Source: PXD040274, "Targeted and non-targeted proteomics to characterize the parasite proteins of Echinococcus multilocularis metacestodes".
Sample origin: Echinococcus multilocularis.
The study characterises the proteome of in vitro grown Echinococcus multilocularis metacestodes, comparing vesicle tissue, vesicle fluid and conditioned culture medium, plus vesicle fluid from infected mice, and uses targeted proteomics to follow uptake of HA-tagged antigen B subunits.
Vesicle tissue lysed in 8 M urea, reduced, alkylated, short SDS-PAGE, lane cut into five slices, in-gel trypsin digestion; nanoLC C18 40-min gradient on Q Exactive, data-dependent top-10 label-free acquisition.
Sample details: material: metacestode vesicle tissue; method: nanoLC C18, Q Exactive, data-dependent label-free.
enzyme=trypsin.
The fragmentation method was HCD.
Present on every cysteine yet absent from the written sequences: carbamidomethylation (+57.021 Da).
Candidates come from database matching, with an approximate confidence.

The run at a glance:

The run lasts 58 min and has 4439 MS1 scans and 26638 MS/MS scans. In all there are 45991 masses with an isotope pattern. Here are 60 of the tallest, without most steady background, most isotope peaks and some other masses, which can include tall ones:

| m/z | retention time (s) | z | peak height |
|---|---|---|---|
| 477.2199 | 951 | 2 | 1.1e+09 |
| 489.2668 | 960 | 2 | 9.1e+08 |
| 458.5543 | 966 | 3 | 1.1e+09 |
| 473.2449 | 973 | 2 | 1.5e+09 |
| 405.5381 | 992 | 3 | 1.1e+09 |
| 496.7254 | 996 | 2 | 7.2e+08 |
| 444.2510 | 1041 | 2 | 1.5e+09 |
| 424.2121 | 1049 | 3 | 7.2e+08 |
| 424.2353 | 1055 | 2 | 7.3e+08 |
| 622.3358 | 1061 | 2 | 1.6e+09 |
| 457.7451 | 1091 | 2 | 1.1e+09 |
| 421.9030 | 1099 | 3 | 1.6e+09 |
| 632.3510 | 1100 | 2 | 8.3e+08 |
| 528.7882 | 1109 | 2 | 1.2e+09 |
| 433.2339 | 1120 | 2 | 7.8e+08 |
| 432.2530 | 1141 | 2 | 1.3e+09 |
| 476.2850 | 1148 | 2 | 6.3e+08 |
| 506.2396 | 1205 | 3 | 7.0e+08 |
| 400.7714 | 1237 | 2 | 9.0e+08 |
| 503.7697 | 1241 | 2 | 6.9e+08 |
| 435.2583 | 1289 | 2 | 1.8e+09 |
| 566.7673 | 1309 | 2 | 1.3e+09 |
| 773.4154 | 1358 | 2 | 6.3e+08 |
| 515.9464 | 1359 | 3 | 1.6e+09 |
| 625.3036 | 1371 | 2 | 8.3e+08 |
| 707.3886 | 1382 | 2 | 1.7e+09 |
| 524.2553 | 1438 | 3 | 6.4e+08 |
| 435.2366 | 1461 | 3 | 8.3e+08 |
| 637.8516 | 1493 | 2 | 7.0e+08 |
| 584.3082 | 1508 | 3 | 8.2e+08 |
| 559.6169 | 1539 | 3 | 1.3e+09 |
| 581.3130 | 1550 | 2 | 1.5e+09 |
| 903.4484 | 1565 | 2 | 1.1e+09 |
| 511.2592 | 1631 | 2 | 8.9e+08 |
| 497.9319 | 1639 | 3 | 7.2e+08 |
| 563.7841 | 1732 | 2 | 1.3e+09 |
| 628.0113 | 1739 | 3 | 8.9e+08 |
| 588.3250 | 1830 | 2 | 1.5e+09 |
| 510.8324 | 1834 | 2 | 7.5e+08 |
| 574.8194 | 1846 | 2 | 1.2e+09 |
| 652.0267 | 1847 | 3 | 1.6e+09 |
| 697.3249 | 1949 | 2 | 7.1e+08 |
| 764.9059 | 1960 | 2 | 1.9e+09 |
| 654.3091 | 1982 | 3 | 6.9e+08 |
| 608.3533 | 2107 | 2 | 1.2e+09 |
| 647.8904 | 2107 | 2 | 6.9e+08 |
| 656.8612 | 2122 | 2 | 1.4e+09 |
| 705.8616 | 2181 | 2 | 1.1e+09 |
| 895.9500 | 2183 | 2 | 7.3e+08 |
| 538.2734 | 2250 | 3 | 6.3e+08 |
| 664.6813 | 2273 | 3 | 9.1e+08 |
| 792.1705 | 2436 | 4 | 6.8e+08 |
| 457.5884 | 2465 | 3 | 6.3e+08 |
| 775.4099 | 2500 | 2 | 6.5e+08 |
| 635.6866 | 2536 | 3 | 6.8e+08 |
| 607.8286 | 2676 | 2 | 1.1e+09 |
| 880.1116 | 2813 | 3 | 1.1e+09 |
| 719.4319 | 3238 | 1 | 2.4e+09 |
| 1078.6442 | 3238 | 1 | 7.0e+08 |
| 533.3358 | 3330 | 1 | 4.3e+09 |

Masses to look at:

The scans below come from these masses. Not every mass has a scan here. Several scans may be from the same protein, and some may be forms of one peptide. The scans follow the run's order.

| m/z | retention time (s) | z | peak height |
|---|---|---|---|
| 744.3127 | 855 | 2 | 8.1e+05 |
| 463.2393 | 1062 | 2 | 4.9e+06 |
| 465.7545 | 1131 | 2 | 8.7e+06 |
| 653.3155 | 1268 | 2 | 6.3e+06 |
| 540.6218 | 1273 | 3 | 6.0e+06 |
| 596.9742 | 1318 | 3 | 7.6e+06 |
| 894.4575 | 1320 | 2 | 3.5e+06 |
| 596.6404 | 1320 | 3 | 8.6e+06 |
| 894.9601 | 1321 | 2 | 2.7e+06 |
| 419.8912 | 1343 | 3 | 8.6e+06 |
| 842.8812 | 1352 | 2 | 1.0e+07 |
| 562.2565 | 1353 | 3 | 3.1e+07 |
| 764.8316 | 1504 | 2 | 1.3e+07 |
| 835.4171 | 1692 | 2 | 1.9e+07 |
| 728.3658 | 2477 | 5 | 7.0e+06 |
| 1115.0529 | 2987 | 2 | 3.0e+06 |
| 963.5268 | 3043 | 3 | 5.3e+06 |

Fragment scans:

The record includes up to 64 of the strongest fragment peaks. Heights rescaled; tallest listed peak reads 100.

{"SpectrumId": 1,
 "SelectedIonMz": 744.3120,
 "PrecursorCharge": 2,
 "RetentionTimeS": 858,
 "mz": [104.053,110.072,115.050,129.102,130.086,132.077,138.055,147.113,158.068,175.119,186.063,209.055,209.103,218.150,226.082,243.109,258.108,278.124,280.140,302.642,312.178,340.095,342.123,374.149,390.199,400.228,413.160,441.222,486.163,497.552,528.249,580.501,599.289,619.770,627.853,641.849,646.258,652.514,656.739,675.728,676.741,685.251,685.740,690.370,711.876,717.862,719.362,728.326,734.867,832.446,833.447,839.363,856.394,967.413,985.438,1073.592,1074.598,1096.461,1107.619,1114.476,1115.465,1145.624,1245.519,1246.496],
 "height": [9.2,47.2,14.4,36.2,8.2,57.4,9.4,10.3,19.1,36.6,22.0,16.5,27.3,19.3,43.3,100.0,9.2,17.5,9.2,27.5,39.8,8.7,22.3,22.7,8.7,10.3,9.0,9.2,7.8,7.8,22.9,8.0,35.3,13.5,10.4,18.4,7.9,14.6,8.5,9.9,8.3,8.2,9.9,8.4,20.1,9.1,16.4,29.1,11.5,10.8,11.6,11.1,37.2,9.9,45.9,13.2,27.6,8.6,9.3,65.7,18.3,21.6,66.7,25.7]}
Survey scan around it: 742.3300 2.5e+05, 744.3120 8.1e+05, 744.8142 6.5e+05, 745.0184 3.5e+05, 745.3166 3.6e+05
Proposed sequence: NQMEEQEASEHR (confidence 99%)
Protein: Mitochondrial import receptor subunit TOM22 homolog (EmuJ_000163800, A0A087VZJ3)
Fragment assignments: 104.053 -> M immonium, 110.072 -> H immonium, 175.119 -> y1, 226.082 -> b2-NH3, 243.109 -> b2, 258.108 -> internal EQ, 312.178 -> y2, 374.149 -> b3, 441.222 -> y3, 486.163 -> b4-NH3, 528.249 -> y4, 599.289 -> y5, 728.326 -> y6, 839.363 -> y7-NH3, 856.394 -> y7, 967.413 -> y8-H2O, 985.438 -> y8, 1096.461 -> y9-H2O, 1114.476 -> y9, 1245.519 -> y10

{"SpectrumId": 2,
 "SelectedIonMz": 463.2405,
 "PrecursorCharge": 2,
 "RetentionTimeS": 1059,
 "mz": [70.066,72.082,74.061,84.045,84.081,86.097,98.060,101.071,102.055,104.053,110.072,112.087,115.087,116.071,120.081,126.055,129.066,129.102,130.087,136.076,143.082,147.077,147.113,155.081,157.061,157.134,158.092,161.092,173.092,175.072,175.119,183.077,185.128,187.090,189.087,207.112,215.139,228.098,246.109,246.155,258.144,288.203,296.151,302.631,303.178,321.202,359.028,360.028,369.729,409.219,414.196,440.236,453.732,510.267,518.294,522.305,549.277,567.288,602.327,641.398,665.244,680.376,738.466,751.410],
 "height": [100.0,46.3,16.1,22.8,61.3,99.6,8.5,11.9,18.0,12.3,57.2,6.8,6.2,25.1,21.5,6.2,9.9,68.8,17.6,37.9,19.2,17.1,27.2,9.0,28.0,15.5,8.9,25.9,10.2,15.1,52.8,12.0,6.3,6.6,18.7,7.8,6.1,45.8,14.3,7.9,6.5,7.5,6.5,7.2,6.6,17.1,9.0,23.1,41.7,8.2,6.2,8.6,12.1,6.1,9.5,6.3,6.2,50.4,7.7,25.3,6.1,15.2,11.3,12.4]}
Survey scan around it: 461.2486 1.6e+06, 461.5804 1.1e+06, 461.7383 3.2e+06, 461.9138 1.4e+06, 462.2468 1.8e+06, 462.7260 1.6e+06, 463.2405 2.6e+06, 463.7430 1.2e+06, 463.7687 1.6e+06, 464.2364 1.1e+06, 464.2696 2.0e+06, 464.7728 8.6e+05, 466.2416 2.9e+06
Proposed sequence: SSALGTAYR (confidence 99%)
Protein: Lethal2 giant larvae protein 2 (EmuJ_000060600, A0A087VX44)
Fragment assignments: 74.061 -> T immonium, 86.097 -> L/I immonium, 112.087 -> R-NH3 immonium, 136.076 -> Y immonium, 147.077 -> a2, 157.061 -> b2-H2O, 158.092 -> y1-NH3, 175.072 -> b2, 175.119 -> y1, 228.098 -> b3-H2O, 246.109 -> b3, 409.219 -> y3, 510.267 -> y4, 549.277 -> y5-H2O, 567.288 -> y5, 680.376 -> y6, 751.410 -> y7

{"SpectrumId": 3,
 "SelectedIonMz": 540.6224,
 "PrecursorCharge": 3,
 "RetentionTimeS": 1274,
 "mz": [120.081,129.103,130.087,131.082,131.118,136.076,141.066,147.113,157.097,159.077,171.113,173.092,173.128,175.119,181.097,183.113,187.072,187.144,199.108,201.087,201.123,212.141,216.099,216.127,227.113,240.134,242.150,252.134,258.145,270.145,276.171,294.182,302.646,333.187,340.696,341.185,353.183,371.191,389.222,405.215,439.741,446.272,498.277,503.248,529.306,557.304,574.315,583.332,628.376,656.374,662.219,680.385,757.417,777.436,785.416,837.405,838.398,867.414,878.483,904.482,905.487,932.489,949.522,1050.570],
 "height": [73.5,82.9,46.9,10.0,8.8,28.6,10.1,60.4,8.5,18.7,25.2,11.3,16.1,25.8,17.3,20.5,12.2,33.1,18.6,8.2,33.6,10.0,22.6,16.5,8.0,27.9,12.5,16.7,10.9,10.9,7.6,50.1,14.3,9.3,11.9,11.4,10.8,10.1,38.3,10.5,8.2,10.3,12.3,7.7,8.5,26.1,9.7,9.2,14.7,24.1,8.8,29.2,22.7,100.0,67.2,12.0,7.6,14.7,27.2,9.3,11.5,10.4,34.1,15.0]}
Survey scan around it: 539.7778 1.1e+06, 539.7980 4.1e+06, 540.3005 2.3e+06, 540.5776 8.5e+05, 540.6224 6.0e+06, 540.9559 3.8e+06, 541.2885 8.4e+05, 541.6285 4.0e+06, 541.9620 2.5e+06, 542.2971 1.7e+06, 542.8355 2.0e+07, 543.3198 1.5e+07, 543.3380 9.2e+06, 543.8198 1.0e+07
Proposed sequence: GTVTNPTATPPHLGTR (confidence 99%)
Protein: Lethal2 giant larvae protein 2 (EmuJ_000060600, A0A087VX44)
Fragment assignments: 131.082 -> a2, 141.066 -> b2-H2O, 159.077 -> b2, 175.119 -> y1, 240.134 -> b3-H2O, 252.134 -> internal PTA-H2O, 258.145 -> b3, 270.145 -> internal PTA, 333.187 -> y3, 340.696 -> y6²⁺, 341.185 -> b4-H2O, 371.191 -> internal PTAT, 389.222 -> y7²⁺, 439.741 -> y8²⁺, 446.272 -> y4, 574.315 -> y11²⁺, 583.332 -> y5, 680.385 -> y6, 777.436 -> y7, 878.483 -> y8, 932.489 -> y9-NH3, 949.522 -> y9, 1050.570 -> y10

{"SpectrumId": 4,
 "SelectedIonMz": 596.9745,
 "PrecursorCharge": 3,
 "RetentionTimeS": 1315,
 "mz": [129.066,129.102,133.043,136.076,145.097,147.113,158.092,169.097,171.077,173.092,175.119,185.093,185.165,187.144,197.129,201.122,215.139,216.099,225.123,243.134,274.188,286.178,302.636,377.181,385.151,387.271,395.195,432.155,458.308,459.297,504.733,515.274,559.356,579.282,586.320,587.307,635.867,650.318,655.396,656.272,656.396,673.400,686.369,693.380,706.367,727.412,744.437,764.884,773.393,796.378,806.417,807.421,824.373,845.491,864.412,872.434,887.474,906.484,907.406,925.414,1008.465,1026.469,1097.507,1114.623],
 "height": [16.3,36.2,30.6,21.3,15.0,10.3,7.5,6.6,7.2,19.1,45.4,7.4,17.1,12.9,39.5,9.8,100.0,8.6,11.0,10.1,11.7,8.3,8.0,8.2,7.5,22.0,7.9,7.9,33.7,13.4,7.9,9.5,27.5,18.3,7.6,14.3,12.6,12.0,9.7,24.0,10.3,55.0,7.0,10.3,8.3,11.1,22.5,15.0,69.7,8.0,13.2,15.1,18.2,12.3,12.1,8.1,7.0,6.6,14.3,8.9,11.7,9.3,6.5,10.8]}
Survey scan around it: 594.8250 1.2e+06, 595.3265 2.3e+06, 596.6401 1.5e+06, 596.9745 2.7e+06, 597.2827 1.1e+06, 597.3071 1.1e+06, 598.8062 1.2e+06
Proposed sequence: EICDRPATTANTALVR via the M+1 peak (confidence 99%)
Protein: Lethal2 giant larvae protein 2 (EmuJ_000060600, A0A087VX44)
Fragment assignments: 133.043 -> C(cam) immonium, 145.097 -> internal AT-CO, 158.092 -> y1-NH3, 169.097 -> internal PA, 173.092 -> internal AT, 175.119 -> y1, 215.139 -> a2, 216.099 -> internal NT, 225.123 -> b2-H2O, 243.134 -> b2, 274.188 -> y2, 286.178 -> internal TAL, 385.151 -> b3-H2O, 387.271 -> y3, 458.308 -> y4, 559.356 -> y5, 635.867 -> y12²⁺, 655.396 -> y6-H2O, 656.396 -> y6-H2O iso1, 673.400 -> y6, 693.380 -> y13²⁺, 727.412 -> y7-NH3, 744.437 -> y7, 764.884 -> y14-NH3²⁺, 773.393 -> y14²⁺, 824.373 -> b7-H2O, 845.491 -> y8, 925.414 -> b8-H2O, 1026.469 -> b9-H2O, 1097.507 -> b10-H2O, 1114.623 -> y11

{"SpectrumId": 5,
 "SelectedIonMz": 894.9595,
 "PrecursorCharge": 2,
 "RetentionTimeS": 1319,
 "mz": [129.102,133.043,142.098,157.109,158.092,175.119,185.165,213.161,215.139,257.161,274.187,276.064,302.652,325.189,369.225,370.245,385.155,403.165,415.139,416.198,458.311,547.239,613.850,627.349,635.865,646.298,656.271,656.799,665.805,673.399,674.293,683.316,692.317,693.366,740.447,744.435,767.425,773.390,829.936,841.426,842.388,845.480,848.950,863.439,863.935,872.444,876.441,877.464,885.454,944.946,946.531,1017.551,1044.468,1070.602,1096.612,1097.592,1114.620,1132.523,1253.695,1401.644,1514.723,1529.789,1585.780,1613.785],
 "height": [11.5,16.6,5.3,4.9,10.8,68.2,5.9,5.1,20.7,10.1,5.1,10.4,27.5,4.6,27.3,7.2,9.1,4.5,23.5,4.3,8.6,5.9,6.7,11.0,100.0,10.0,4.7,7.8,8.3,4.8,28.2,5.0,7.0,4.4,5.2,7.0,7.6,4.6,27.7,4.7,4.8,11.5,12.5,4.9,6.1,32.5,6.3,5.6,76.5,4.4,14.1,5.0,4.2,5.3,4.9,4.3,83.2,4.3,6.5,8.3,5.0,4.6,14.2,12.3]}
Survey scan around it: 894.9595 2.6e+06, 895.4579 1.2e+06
Proposed sequence: EICDRPATTANTALVR via the M+1 peak (confidence 99%)
Protein: Lethal2 giant larvae protein 2 (EmuJ_000060600, A0A087VX44)
Fragment assignments: 133.043 -> C(cam) immonium, 157.109 -> y1-H2O, 158.092 -> y1-NH3, 175.119 -> y1, 185.165 -> internal LV-CO, 213.161 -> internal LV, 215.139 -> a2, 257.161 -> y2-NH3, 274.187 -> y2, 276.064 -> internal CD, 370.245 -> y3-NH3, 385.155 -> b3-H2O, 403.165 -> b3, 458.311 -> y4, 627.349 -> y12-NH3²⁺, 635.865 -> y12²⁺, 646.298 -> a5, 656.799 -> b12-H2O²⁺, 665.805 -> b12²⁺, 673.399 -> y6, 674.293 -> b5, 692.317 -> b13-H2O²⁺, 744.435 -> y7, 773.390 -> y14²⁺, 829.936 -> y15²⁺, 842.388 -> b7, 845.480 -> y8, 885.454 -> p-H2O²⁺, 946.531 -> y9, 1044.468 -> b9, 1096.612 -> y11-H2O, 1097.592 -> y11-NH3, 1114.620 -> y11, 1253.695 -> y12-NH3, 1401.644 -> b13, 1514.723 -> b14, 1613.785 -> b15

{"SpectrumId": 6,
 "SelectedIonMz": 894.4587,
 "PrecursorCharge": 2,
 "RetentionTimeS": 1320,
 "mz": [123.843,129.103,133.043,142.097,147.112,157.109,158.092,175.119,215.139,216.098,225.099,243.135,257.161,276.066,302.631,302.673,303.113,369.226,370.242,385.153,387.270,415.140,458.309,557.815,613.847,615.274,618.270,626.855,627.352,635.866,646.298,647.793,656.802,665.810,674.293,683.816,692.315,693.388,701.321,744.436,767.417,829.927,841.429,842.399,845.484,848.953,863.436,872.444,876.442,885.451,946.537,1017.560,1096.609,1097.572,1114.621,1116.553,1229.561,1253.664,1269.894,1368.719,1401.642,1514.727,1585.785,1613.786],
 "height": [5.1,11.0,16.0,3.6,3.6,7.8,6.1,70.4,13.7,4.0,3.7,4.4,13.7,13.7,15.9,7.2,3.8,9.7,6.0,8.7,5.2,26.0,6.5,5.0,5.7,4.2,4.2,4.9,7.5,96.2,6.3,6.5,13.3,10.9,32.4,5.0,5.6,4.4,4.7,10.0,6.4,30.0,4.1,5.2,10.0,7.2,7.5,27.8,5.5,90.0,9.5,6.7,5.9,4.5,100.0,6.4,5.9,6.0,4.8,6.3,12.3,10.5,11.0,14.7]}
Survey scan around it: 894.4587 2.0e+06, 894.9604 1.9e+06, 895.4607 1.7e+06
Proposed sequence: EICDRPATTANTALVR (confidence 99%)
Protein: Lethal2 giant larvae protein 2 (EmuJ_000060600, A0A087VX44)
Fragment assignments: 133.043 -> C(cam) immonium, 157.109 -> y1-H2O, 158.092 -> y1-NH3, 175.119 -> y1, 215.139 -> a2, 216.098 -> internal NT, 243.135 -> b2, 257.161 -> y2-NH3, 276.066 -> internal CD, 370.242 -> y3-NH3, 385.153 -> b3-H2O, 387.270 -> y3, 458.309 -> y4, 557.815 -> y11²⁺, 615.274 -> b11²⁺, 626.855 -> y12-H2O²⁺, 627.352 -> y12-NH3²⁺, 635.866 -> y12²⁺, 646.298 -> a5, 656.802 -> b12-H2O²⁺, 665.810 -> b12²⁺, 674.293 -> b5, 692.315 -> b13-H2O²⁺, 693.388 -> y13²⁺, 701.321 -> b13²⁺, 744.436 -> y7, 829.927 -> y15²⁺, 845.484 -> y8, 885.451 -> p-H2O²⁺, 946.537 -> y9, 1017.560 -> y10, 1096.609 -> y11-H2O, 1114.621 -> y11, 1229.561 -> b11, 1368.719 -> y13-NH3, 1401.642 -> b13, 1514.727 -> b14, 1613.786 -> b15

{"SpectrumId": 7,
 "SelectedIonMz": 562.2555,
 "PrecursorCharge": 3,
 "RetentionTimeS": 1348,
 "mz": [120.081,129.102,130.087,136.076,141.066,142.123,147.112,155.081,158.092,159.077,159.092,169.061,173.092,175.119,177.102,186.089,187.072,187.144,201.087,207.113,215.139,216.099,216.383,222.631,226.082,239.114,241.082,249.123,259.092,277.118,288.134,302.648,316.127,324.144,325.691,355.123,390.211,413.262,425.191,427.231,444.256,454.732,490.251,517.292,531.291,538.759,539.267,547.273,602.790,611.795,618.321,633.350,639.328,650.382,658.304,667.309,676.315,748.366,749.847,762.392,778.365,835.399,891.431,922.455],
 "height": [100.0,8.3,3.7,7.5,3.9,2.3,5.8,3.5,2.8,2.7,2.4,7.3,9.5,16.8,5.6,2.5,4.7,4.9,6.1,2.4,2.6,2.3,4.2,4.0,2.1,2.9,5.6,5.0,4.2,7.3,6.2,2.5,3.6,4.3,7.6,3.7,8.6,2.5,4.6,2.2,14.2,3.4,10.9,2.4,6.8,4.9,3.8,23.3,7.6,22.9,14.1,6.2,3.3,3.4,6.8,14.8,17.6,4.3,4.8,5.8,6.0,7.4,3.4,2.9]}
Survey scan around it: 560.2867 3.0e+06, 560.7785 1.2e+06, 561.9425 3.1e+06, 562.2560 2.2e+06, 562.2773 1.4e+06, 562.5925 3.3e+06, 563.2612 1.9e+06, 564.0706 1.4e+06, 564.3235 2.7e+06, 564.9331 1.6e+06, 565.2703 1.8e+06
Proposed sequence: EGFEENAEEGYVRR (confidence 99%)
Protein: TonB box domain containing protein (EmuJ_001158400, A0A068YGR0)
Fragment assignments: 120.081 -> F immonium, 136.076 -> Y immonium, 158.092 -> y1-NH3, 159.077 -> a2, 169.061 -> b2-H2O, 173.092 -> internal AE-CO, 175.119 -> y1, 186.089 -> internal NA, 187.072 -> b2, 201.087 -> internal AE, 241.082 -> internal EE-H2O, 249.123 -> internal FE-CO, 259.092 -> internal EE, 277.118 -> internal FE, 316.127 -> b3-H2O, 325.691 -> y5²⁺, 390.211 -> y6²⁺, 413.262 -> y3-NH3, 454.732 -> y7²⁺, 490.251 -> y8²⁺, 538.759 -> y9-NH3²⁺, 547.273 -> y9²⁺, 602.790 -> y10-H2O²⁺, 611.795 -> y10²⁺, 633.350 -> y5-NH3, 667.309 -> y11-H2O²⁺, 676.315 -> y11²⁺, 749.847 -> y12²⁺, 762.392 -> y6-NH3, 778.365 -> y13²⁺, 891.431 -> y7-NH3

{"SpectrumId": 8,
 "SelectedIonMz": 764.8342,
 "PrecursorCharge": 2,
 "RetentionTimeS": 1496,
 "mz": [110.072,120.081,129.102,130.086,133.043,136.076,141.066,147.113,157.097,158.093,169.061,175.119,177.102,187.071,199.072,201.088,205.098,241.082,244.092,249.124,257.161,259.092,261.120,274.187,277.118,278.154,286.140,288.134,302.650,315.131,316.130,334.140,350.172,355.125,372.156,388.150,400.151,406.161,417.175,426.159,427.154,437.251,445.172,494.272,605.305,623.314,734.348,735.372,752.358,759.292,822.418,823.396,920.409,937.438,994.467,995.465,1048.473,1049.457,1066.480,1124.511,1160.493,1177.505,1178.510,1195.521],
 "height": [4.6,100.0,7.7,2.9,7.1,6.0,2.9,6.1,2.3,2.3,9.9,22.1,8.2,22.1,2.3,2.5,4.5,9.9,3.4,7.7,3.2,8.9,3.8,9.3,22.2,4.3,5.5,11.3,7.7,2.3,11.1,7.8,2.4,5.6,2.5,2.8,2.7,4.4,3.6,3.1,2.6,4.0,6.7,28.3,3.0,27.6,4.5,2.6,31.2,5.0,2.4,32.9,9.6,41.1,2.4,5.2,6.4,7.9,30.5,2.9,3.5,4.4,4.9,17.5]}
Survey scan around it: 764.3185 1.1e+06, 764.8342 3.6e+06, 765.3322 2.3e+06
Proposed sequence: EGFEENAEEGYVR (confidence 99%)
Protein: TonB box domain containing protein (EmuJ_001158400, A0A068YGR0)
Fragment assignments: 120.081 -> F immonium, 136.076 -> Y immonium, 158.093 -> y1-NH3, 169.061 -> b2-H2O, 175.119 -> y1, 177.102 -> internal GF-CO, 187.071 -> b2, 201.088 -> internal AE, 205.098 -> internal GF, 241.082 -> internal EE-H2O, 244.092 -> internal EN, 249.124 -> internal FE-CO, 257.161 -> y2-NH3, 259.092 -> internal EE, 274.187 -> y2, 277.118 -> internal FE, 315.131 -> internal ENA, 316.130 -> b3-H2O, 334.140 -> b3, 388.150 -> internal FEE-H2O, 406.161 -> internal FEE, 437.251 -> y3, 445.172 -> b4-H2O, 494.272 -> y4, 605.305 -> y5-H2O, 623.314 -> y5, 734.348 -> y6-H2O, 752.358 -> y6, 759.292 -> b7-H2O, 823.396 -> y7, 920.409 -> y8-NH3, 937.438 -> y8, 1048.473 -> y9-H2O, 1049.457 -> y9-NH3, 1066.480 -> y9, 1177.505 -> y10-H2O, 1178.510 -> y10-H2O iso1, 1195.521 -> y10

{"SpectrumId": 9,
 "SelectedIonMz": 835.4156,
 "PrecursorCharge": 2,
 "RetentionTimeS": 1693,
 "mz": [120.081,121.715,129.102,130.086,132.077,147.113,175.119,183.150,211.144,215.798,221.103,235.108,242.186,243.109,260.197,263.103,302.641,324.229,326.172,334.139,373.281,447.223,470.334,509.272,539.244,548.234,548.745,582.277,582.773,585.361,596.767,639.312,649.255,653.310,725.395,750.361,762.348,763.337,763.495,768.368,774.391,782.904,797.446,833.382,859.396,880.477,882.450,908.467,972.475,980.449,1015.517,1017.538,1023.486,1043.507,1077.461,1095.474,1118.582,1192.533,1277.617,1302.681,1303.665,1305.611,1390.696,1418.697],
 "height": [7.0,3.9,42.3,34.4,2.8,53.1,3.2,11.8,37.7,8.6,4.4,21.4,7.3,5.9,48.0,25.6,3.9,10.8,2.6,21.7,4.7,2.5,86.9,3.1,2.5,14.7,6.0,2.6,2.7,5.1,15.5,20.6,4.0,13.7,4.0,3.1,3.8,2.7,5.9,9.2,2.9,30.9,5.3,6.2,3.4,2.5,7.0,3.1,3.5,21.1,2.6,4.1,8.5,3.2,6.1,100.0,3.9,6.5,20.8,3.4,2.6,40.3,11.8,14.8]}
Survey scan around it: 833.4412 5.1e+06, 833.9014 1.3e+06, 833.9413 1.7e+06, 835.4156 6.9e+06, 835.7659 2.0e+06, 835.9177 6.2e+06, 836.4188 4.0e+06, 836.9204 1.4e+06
Proposed sequence: not identified

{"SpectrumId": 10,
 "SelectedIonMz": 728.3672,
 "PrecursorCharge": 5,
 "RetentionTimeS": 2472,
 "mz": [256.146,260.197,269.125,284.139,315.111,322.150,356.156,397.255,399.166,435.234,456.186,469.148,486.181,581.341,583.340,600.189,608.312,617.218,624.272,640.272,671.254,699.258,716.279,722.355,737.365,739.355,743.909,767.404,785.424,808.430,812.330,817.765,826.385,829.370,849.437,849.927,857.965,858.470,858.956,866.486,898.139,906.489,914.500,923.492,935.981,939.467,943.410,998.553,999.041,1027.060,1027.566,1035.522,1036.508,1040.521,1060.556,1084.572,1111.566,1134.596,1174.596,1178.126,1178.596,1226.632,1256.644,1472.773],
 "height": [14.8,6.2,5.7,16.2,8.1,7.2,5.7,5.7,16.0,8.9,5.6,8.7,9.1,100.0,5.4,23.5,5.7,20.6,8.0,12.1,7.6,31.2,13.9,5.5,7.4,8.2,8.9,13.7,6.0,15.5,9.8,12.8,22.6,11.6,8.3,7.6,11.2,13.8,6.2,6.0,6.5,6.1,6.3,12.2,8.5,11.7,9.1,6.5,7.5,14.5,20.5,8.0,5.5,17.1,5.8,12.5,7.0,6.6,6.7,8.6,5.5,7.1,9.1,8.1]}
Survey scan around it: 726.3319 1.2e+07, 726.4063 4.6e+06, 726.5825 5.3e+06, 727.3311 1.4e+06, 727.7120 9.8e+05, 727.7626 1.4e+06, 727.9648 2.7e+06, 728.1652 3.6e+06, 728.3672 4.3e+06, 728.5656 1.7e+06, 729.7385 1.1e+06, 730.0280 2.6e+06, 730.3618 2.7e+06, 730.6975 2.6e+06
Proposed sequence: GPCGNMVINPGSPWDGPALVEALKNHGVADPSHIK via the M+3 peak (confidence 99%)
Protein: TonB box domain containing protein (EmuJ_001158400, A0A068YGR0)
Fragment assignments: 256.146 -> internal PW-CO, 260.197 -> y2, 269.125 -> internal NPG, 284.139 -> internal PW, 315.111 -> b3, 322.150 -> internal PSH, 356.156 -> internal NPGS, 397.255 -> y3, 399.166 -> internal PWD, 435.234 -> internal PSHI, 456.186 -> internal PWDG, 469.148 -> b5-NH3, 486.181 -> b5, 581.341 -> y5, 600.189 -> b6-NH3, 617.218 -> b6, 640.272 -> internal PGSPWD, 699.258 -> b7-NH3, 716.279 -> b7, 743.909 -> y14²⁺, 767.404 -> y7, 808.430 -> y15²⁺, 817.765 -> y23³⁺, 829.370 -> b8, 849.437 -> y8-NH3, 857.965 -> y16²⁺, 858.470 -> y16²⁺ iso1, 898.139 -> y26³⁺, 914.500 -> y17²⁺, 923.492 -> y9, 943.410 -> b9, 998.553 -> y19²⁺, 1027.060 -> y20²⁺, 1027.566 -> y20²⁺ iso1, 1060.556 -> y10, 1084.572 -> y21²⁺, 1174.596 -> y11

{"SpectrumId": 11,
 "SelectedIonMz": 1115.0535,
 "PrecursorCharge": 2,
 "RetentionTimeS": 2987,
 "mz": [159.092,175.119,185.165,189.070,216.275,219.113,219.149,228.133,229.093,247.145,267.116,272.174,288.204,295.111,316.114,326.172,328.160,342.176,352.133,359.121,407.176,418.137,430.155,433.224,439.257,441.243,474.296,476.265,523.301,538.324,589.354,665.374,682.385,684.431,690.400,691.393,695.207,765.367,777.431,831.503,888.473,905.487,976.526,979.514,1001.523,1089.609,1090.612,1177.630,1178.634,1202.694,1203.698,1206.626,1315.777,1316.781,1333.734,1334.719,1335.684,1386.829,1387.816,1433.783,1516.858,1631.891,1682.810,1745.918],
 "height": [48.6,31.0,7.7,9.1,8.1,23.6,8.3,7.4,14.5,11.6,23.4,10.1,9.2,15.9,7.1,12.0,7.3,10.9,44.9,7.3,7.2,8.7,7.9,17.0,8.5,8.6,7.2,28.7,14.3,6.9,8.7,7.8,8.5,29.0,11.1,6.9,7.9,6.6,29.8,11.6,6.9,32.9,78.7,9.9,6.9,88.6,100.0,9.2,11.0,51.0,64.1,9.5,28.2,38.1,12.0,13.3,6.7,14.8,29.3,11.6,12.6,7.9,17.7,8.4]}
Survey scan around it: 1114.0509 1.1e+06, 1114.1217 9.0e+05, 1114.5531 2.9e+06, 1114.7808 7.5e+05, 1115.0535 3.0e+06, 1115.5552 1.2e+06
Proposed sequence: VFWLPSYEGGITIFTGGMPR via the M+1 peak (confidence 70%)
Protein: Lethal2 giant larvae protein 2 (EmuJ_000060600, A0A087VX44), if the peptide is right
Fragment assignments: 159.092 -> W immonium, 175.119 -> y1, 219.149 -> a2, 247.145 -> b2, 272.174 -> y2, 433.224 -> b3, 765.367 -> y7, 979.514 -> y9, 1206.626 -> y12, 1335.684 -> y13, 1682.810 -> y16

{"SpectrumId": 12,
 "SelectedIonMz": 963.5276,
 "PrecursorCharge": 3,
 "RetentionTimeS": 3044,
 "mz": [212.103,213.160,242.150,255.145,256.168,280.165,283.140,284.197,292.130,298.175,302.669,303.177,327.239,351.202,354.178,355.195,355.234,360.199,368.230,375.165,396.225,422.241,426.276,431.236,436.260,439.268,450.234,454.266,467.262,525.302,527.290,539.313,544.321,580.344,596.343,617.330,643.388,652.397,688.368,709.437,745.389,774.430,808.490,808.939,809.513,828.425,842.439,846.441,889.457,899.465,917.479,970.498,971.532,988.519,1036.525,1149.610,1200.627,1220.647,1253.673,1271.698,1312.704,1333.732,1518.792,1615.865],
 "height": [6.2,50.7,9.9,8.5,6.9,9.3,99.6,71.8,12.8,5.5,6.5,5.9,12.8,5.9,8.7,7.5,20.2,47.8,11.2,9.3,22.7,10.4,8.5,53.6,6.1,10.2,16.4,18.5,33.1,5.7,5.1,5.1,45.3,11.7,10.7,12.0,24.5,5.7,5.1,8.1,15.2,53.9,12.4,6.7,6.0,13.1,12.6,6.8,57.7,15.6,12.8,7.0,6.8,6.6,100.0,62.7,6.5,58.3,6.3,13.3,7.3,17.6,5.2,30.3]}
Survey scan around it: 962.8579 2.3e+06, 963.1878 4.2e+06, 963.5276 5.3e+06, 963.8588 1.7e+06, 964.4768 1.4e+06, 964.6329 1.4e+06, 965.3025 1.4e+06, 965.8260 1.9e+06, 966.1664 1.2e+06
Proposed sequence: VIAAPSLGVYQTAPGQLAIFDMVLAGQR via the M+2 peak (confidence 99%)
Protein: Lethal2 giant larvae protein 2 (EmuJ_000060600, A0A087VX44)
Fragment assignments: 213.160 -> b2, 242.150 -> internal QL, 256.168 -> internal IAA, 280.165 -> internal PSL-H2O, 283.140 -> internal PGQ, 284.197 -> b3, 292.130 -> internal YQ, 298.175 -> internal PSL, 303.177 -> y2, 327.239 -> a4, 354.178 -> internal APGQ, 355.234 -> b4, 360.199 -> y3, 396.225 -> internal PGQL, 431.236 -> y4, 454.266 -> internal PSLGV, 467.262 -> internal PGQLA, 527.290 -> y5-NH3, 544.321 -> y5, 580.344 -> internal PGQLAI, 617.330 -> internal PSLGVY, 643.388 -> y6, 652.397 -> b7, 774.430 -> y7, 808.490 -> b9, 889.457 -> y8, 1036.525 -> y9, 1149.610 -> y10, 1220.647 -> y11, 1271.698 -> b13, 1333.732 -> y12, 1615.865 -> y15

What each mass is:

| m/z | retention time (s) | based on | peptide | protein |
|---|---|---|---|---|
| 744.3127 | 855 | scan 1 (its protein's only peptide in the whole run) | NQMEEQEASEHR | Mitochondrial import receptor subunit TOM22 homolog (A0A087VZJ3) (rests on one peptide) |
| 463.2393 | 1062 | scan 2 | SSALGTAYR | Lethal2 giant larvae protein 2 (A0A087VX44) |
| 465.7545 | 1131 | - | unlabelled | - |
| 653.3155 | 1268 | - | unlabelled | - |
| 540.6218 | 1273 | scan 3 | GTVTNPTATPPHLGTR | Lethal2 giant larvae protein 2 (A0A087VX44) |
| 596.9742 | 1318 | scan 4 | EICDRPATTANTALVR via the M+1 peak | Lethal2 giant larvae protein 2 (A0A087VX44) |
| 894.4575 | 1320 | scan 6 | EICDRPATTANTALVR | Lethal2 giant larvae protein 2 (A0A087VX44) |
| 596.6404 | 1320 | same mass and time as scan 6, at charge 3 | EICDRPATTANTALVR | Lethal2 giant larvae protein 2 (A0A087VX44) |
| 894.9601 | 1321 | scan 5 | EICDRPATTANTALVR via the M+1 peak | Lethal2 giant larvae protein 2 (A0A087VX44) |
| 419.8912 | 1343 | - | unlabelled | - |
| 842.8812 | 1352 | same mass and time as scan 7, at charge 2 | EGFEENAEEGYVRR | TonB box domain containing protein (A0A068YGR0) |
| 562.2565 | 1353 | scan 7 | EGFEENAEEGYVRR | TonB box domain containing protein (A0A068YGR0) |
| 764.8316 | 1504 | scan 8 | EGFEENAEEGYVR | TonB box domain containing protein (A0A068YGR0) |
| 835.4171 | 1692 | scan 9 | unlabelled | - |
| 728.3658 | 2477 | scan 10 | GPCGNMVINPGSPWDGPALVEALKNHGVADPSHIK via the M+3 peak | TonB box domain containing protein (A0A068YGR0) |
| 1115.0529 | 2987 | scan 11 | VFWLPSYEGGITIFTGGMPR via the M+1 peak (uncertain) | Lethal2 giant larvae protein 2 (A0A087VX44), if the peptide is right |
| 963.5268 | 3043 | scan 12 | VIAAPSLGVYQTAPGQLAIFDMVLAGQR via the M+2 peak | Lethal2 giant larvae protein 2 (A0A087VX44) |

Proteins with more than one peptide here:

- Scans 2, 3, 4, 5, 6 and 12: 4 peptides of Lethal2 giant larvae protein 2 (EmuJ_000060600, A0A087VX44). These scans cover residues 284-299, 933-948 and 1172-1208 of its 1261 residues. Scan 11 may belong here too.
- Scans 7, 8 and 10: 3 peptides of TonB box domain containing protein (EmuJ_001158400, A0A068YGR0). These scans cover residues 34-47 and 56-90 of its 259 residues.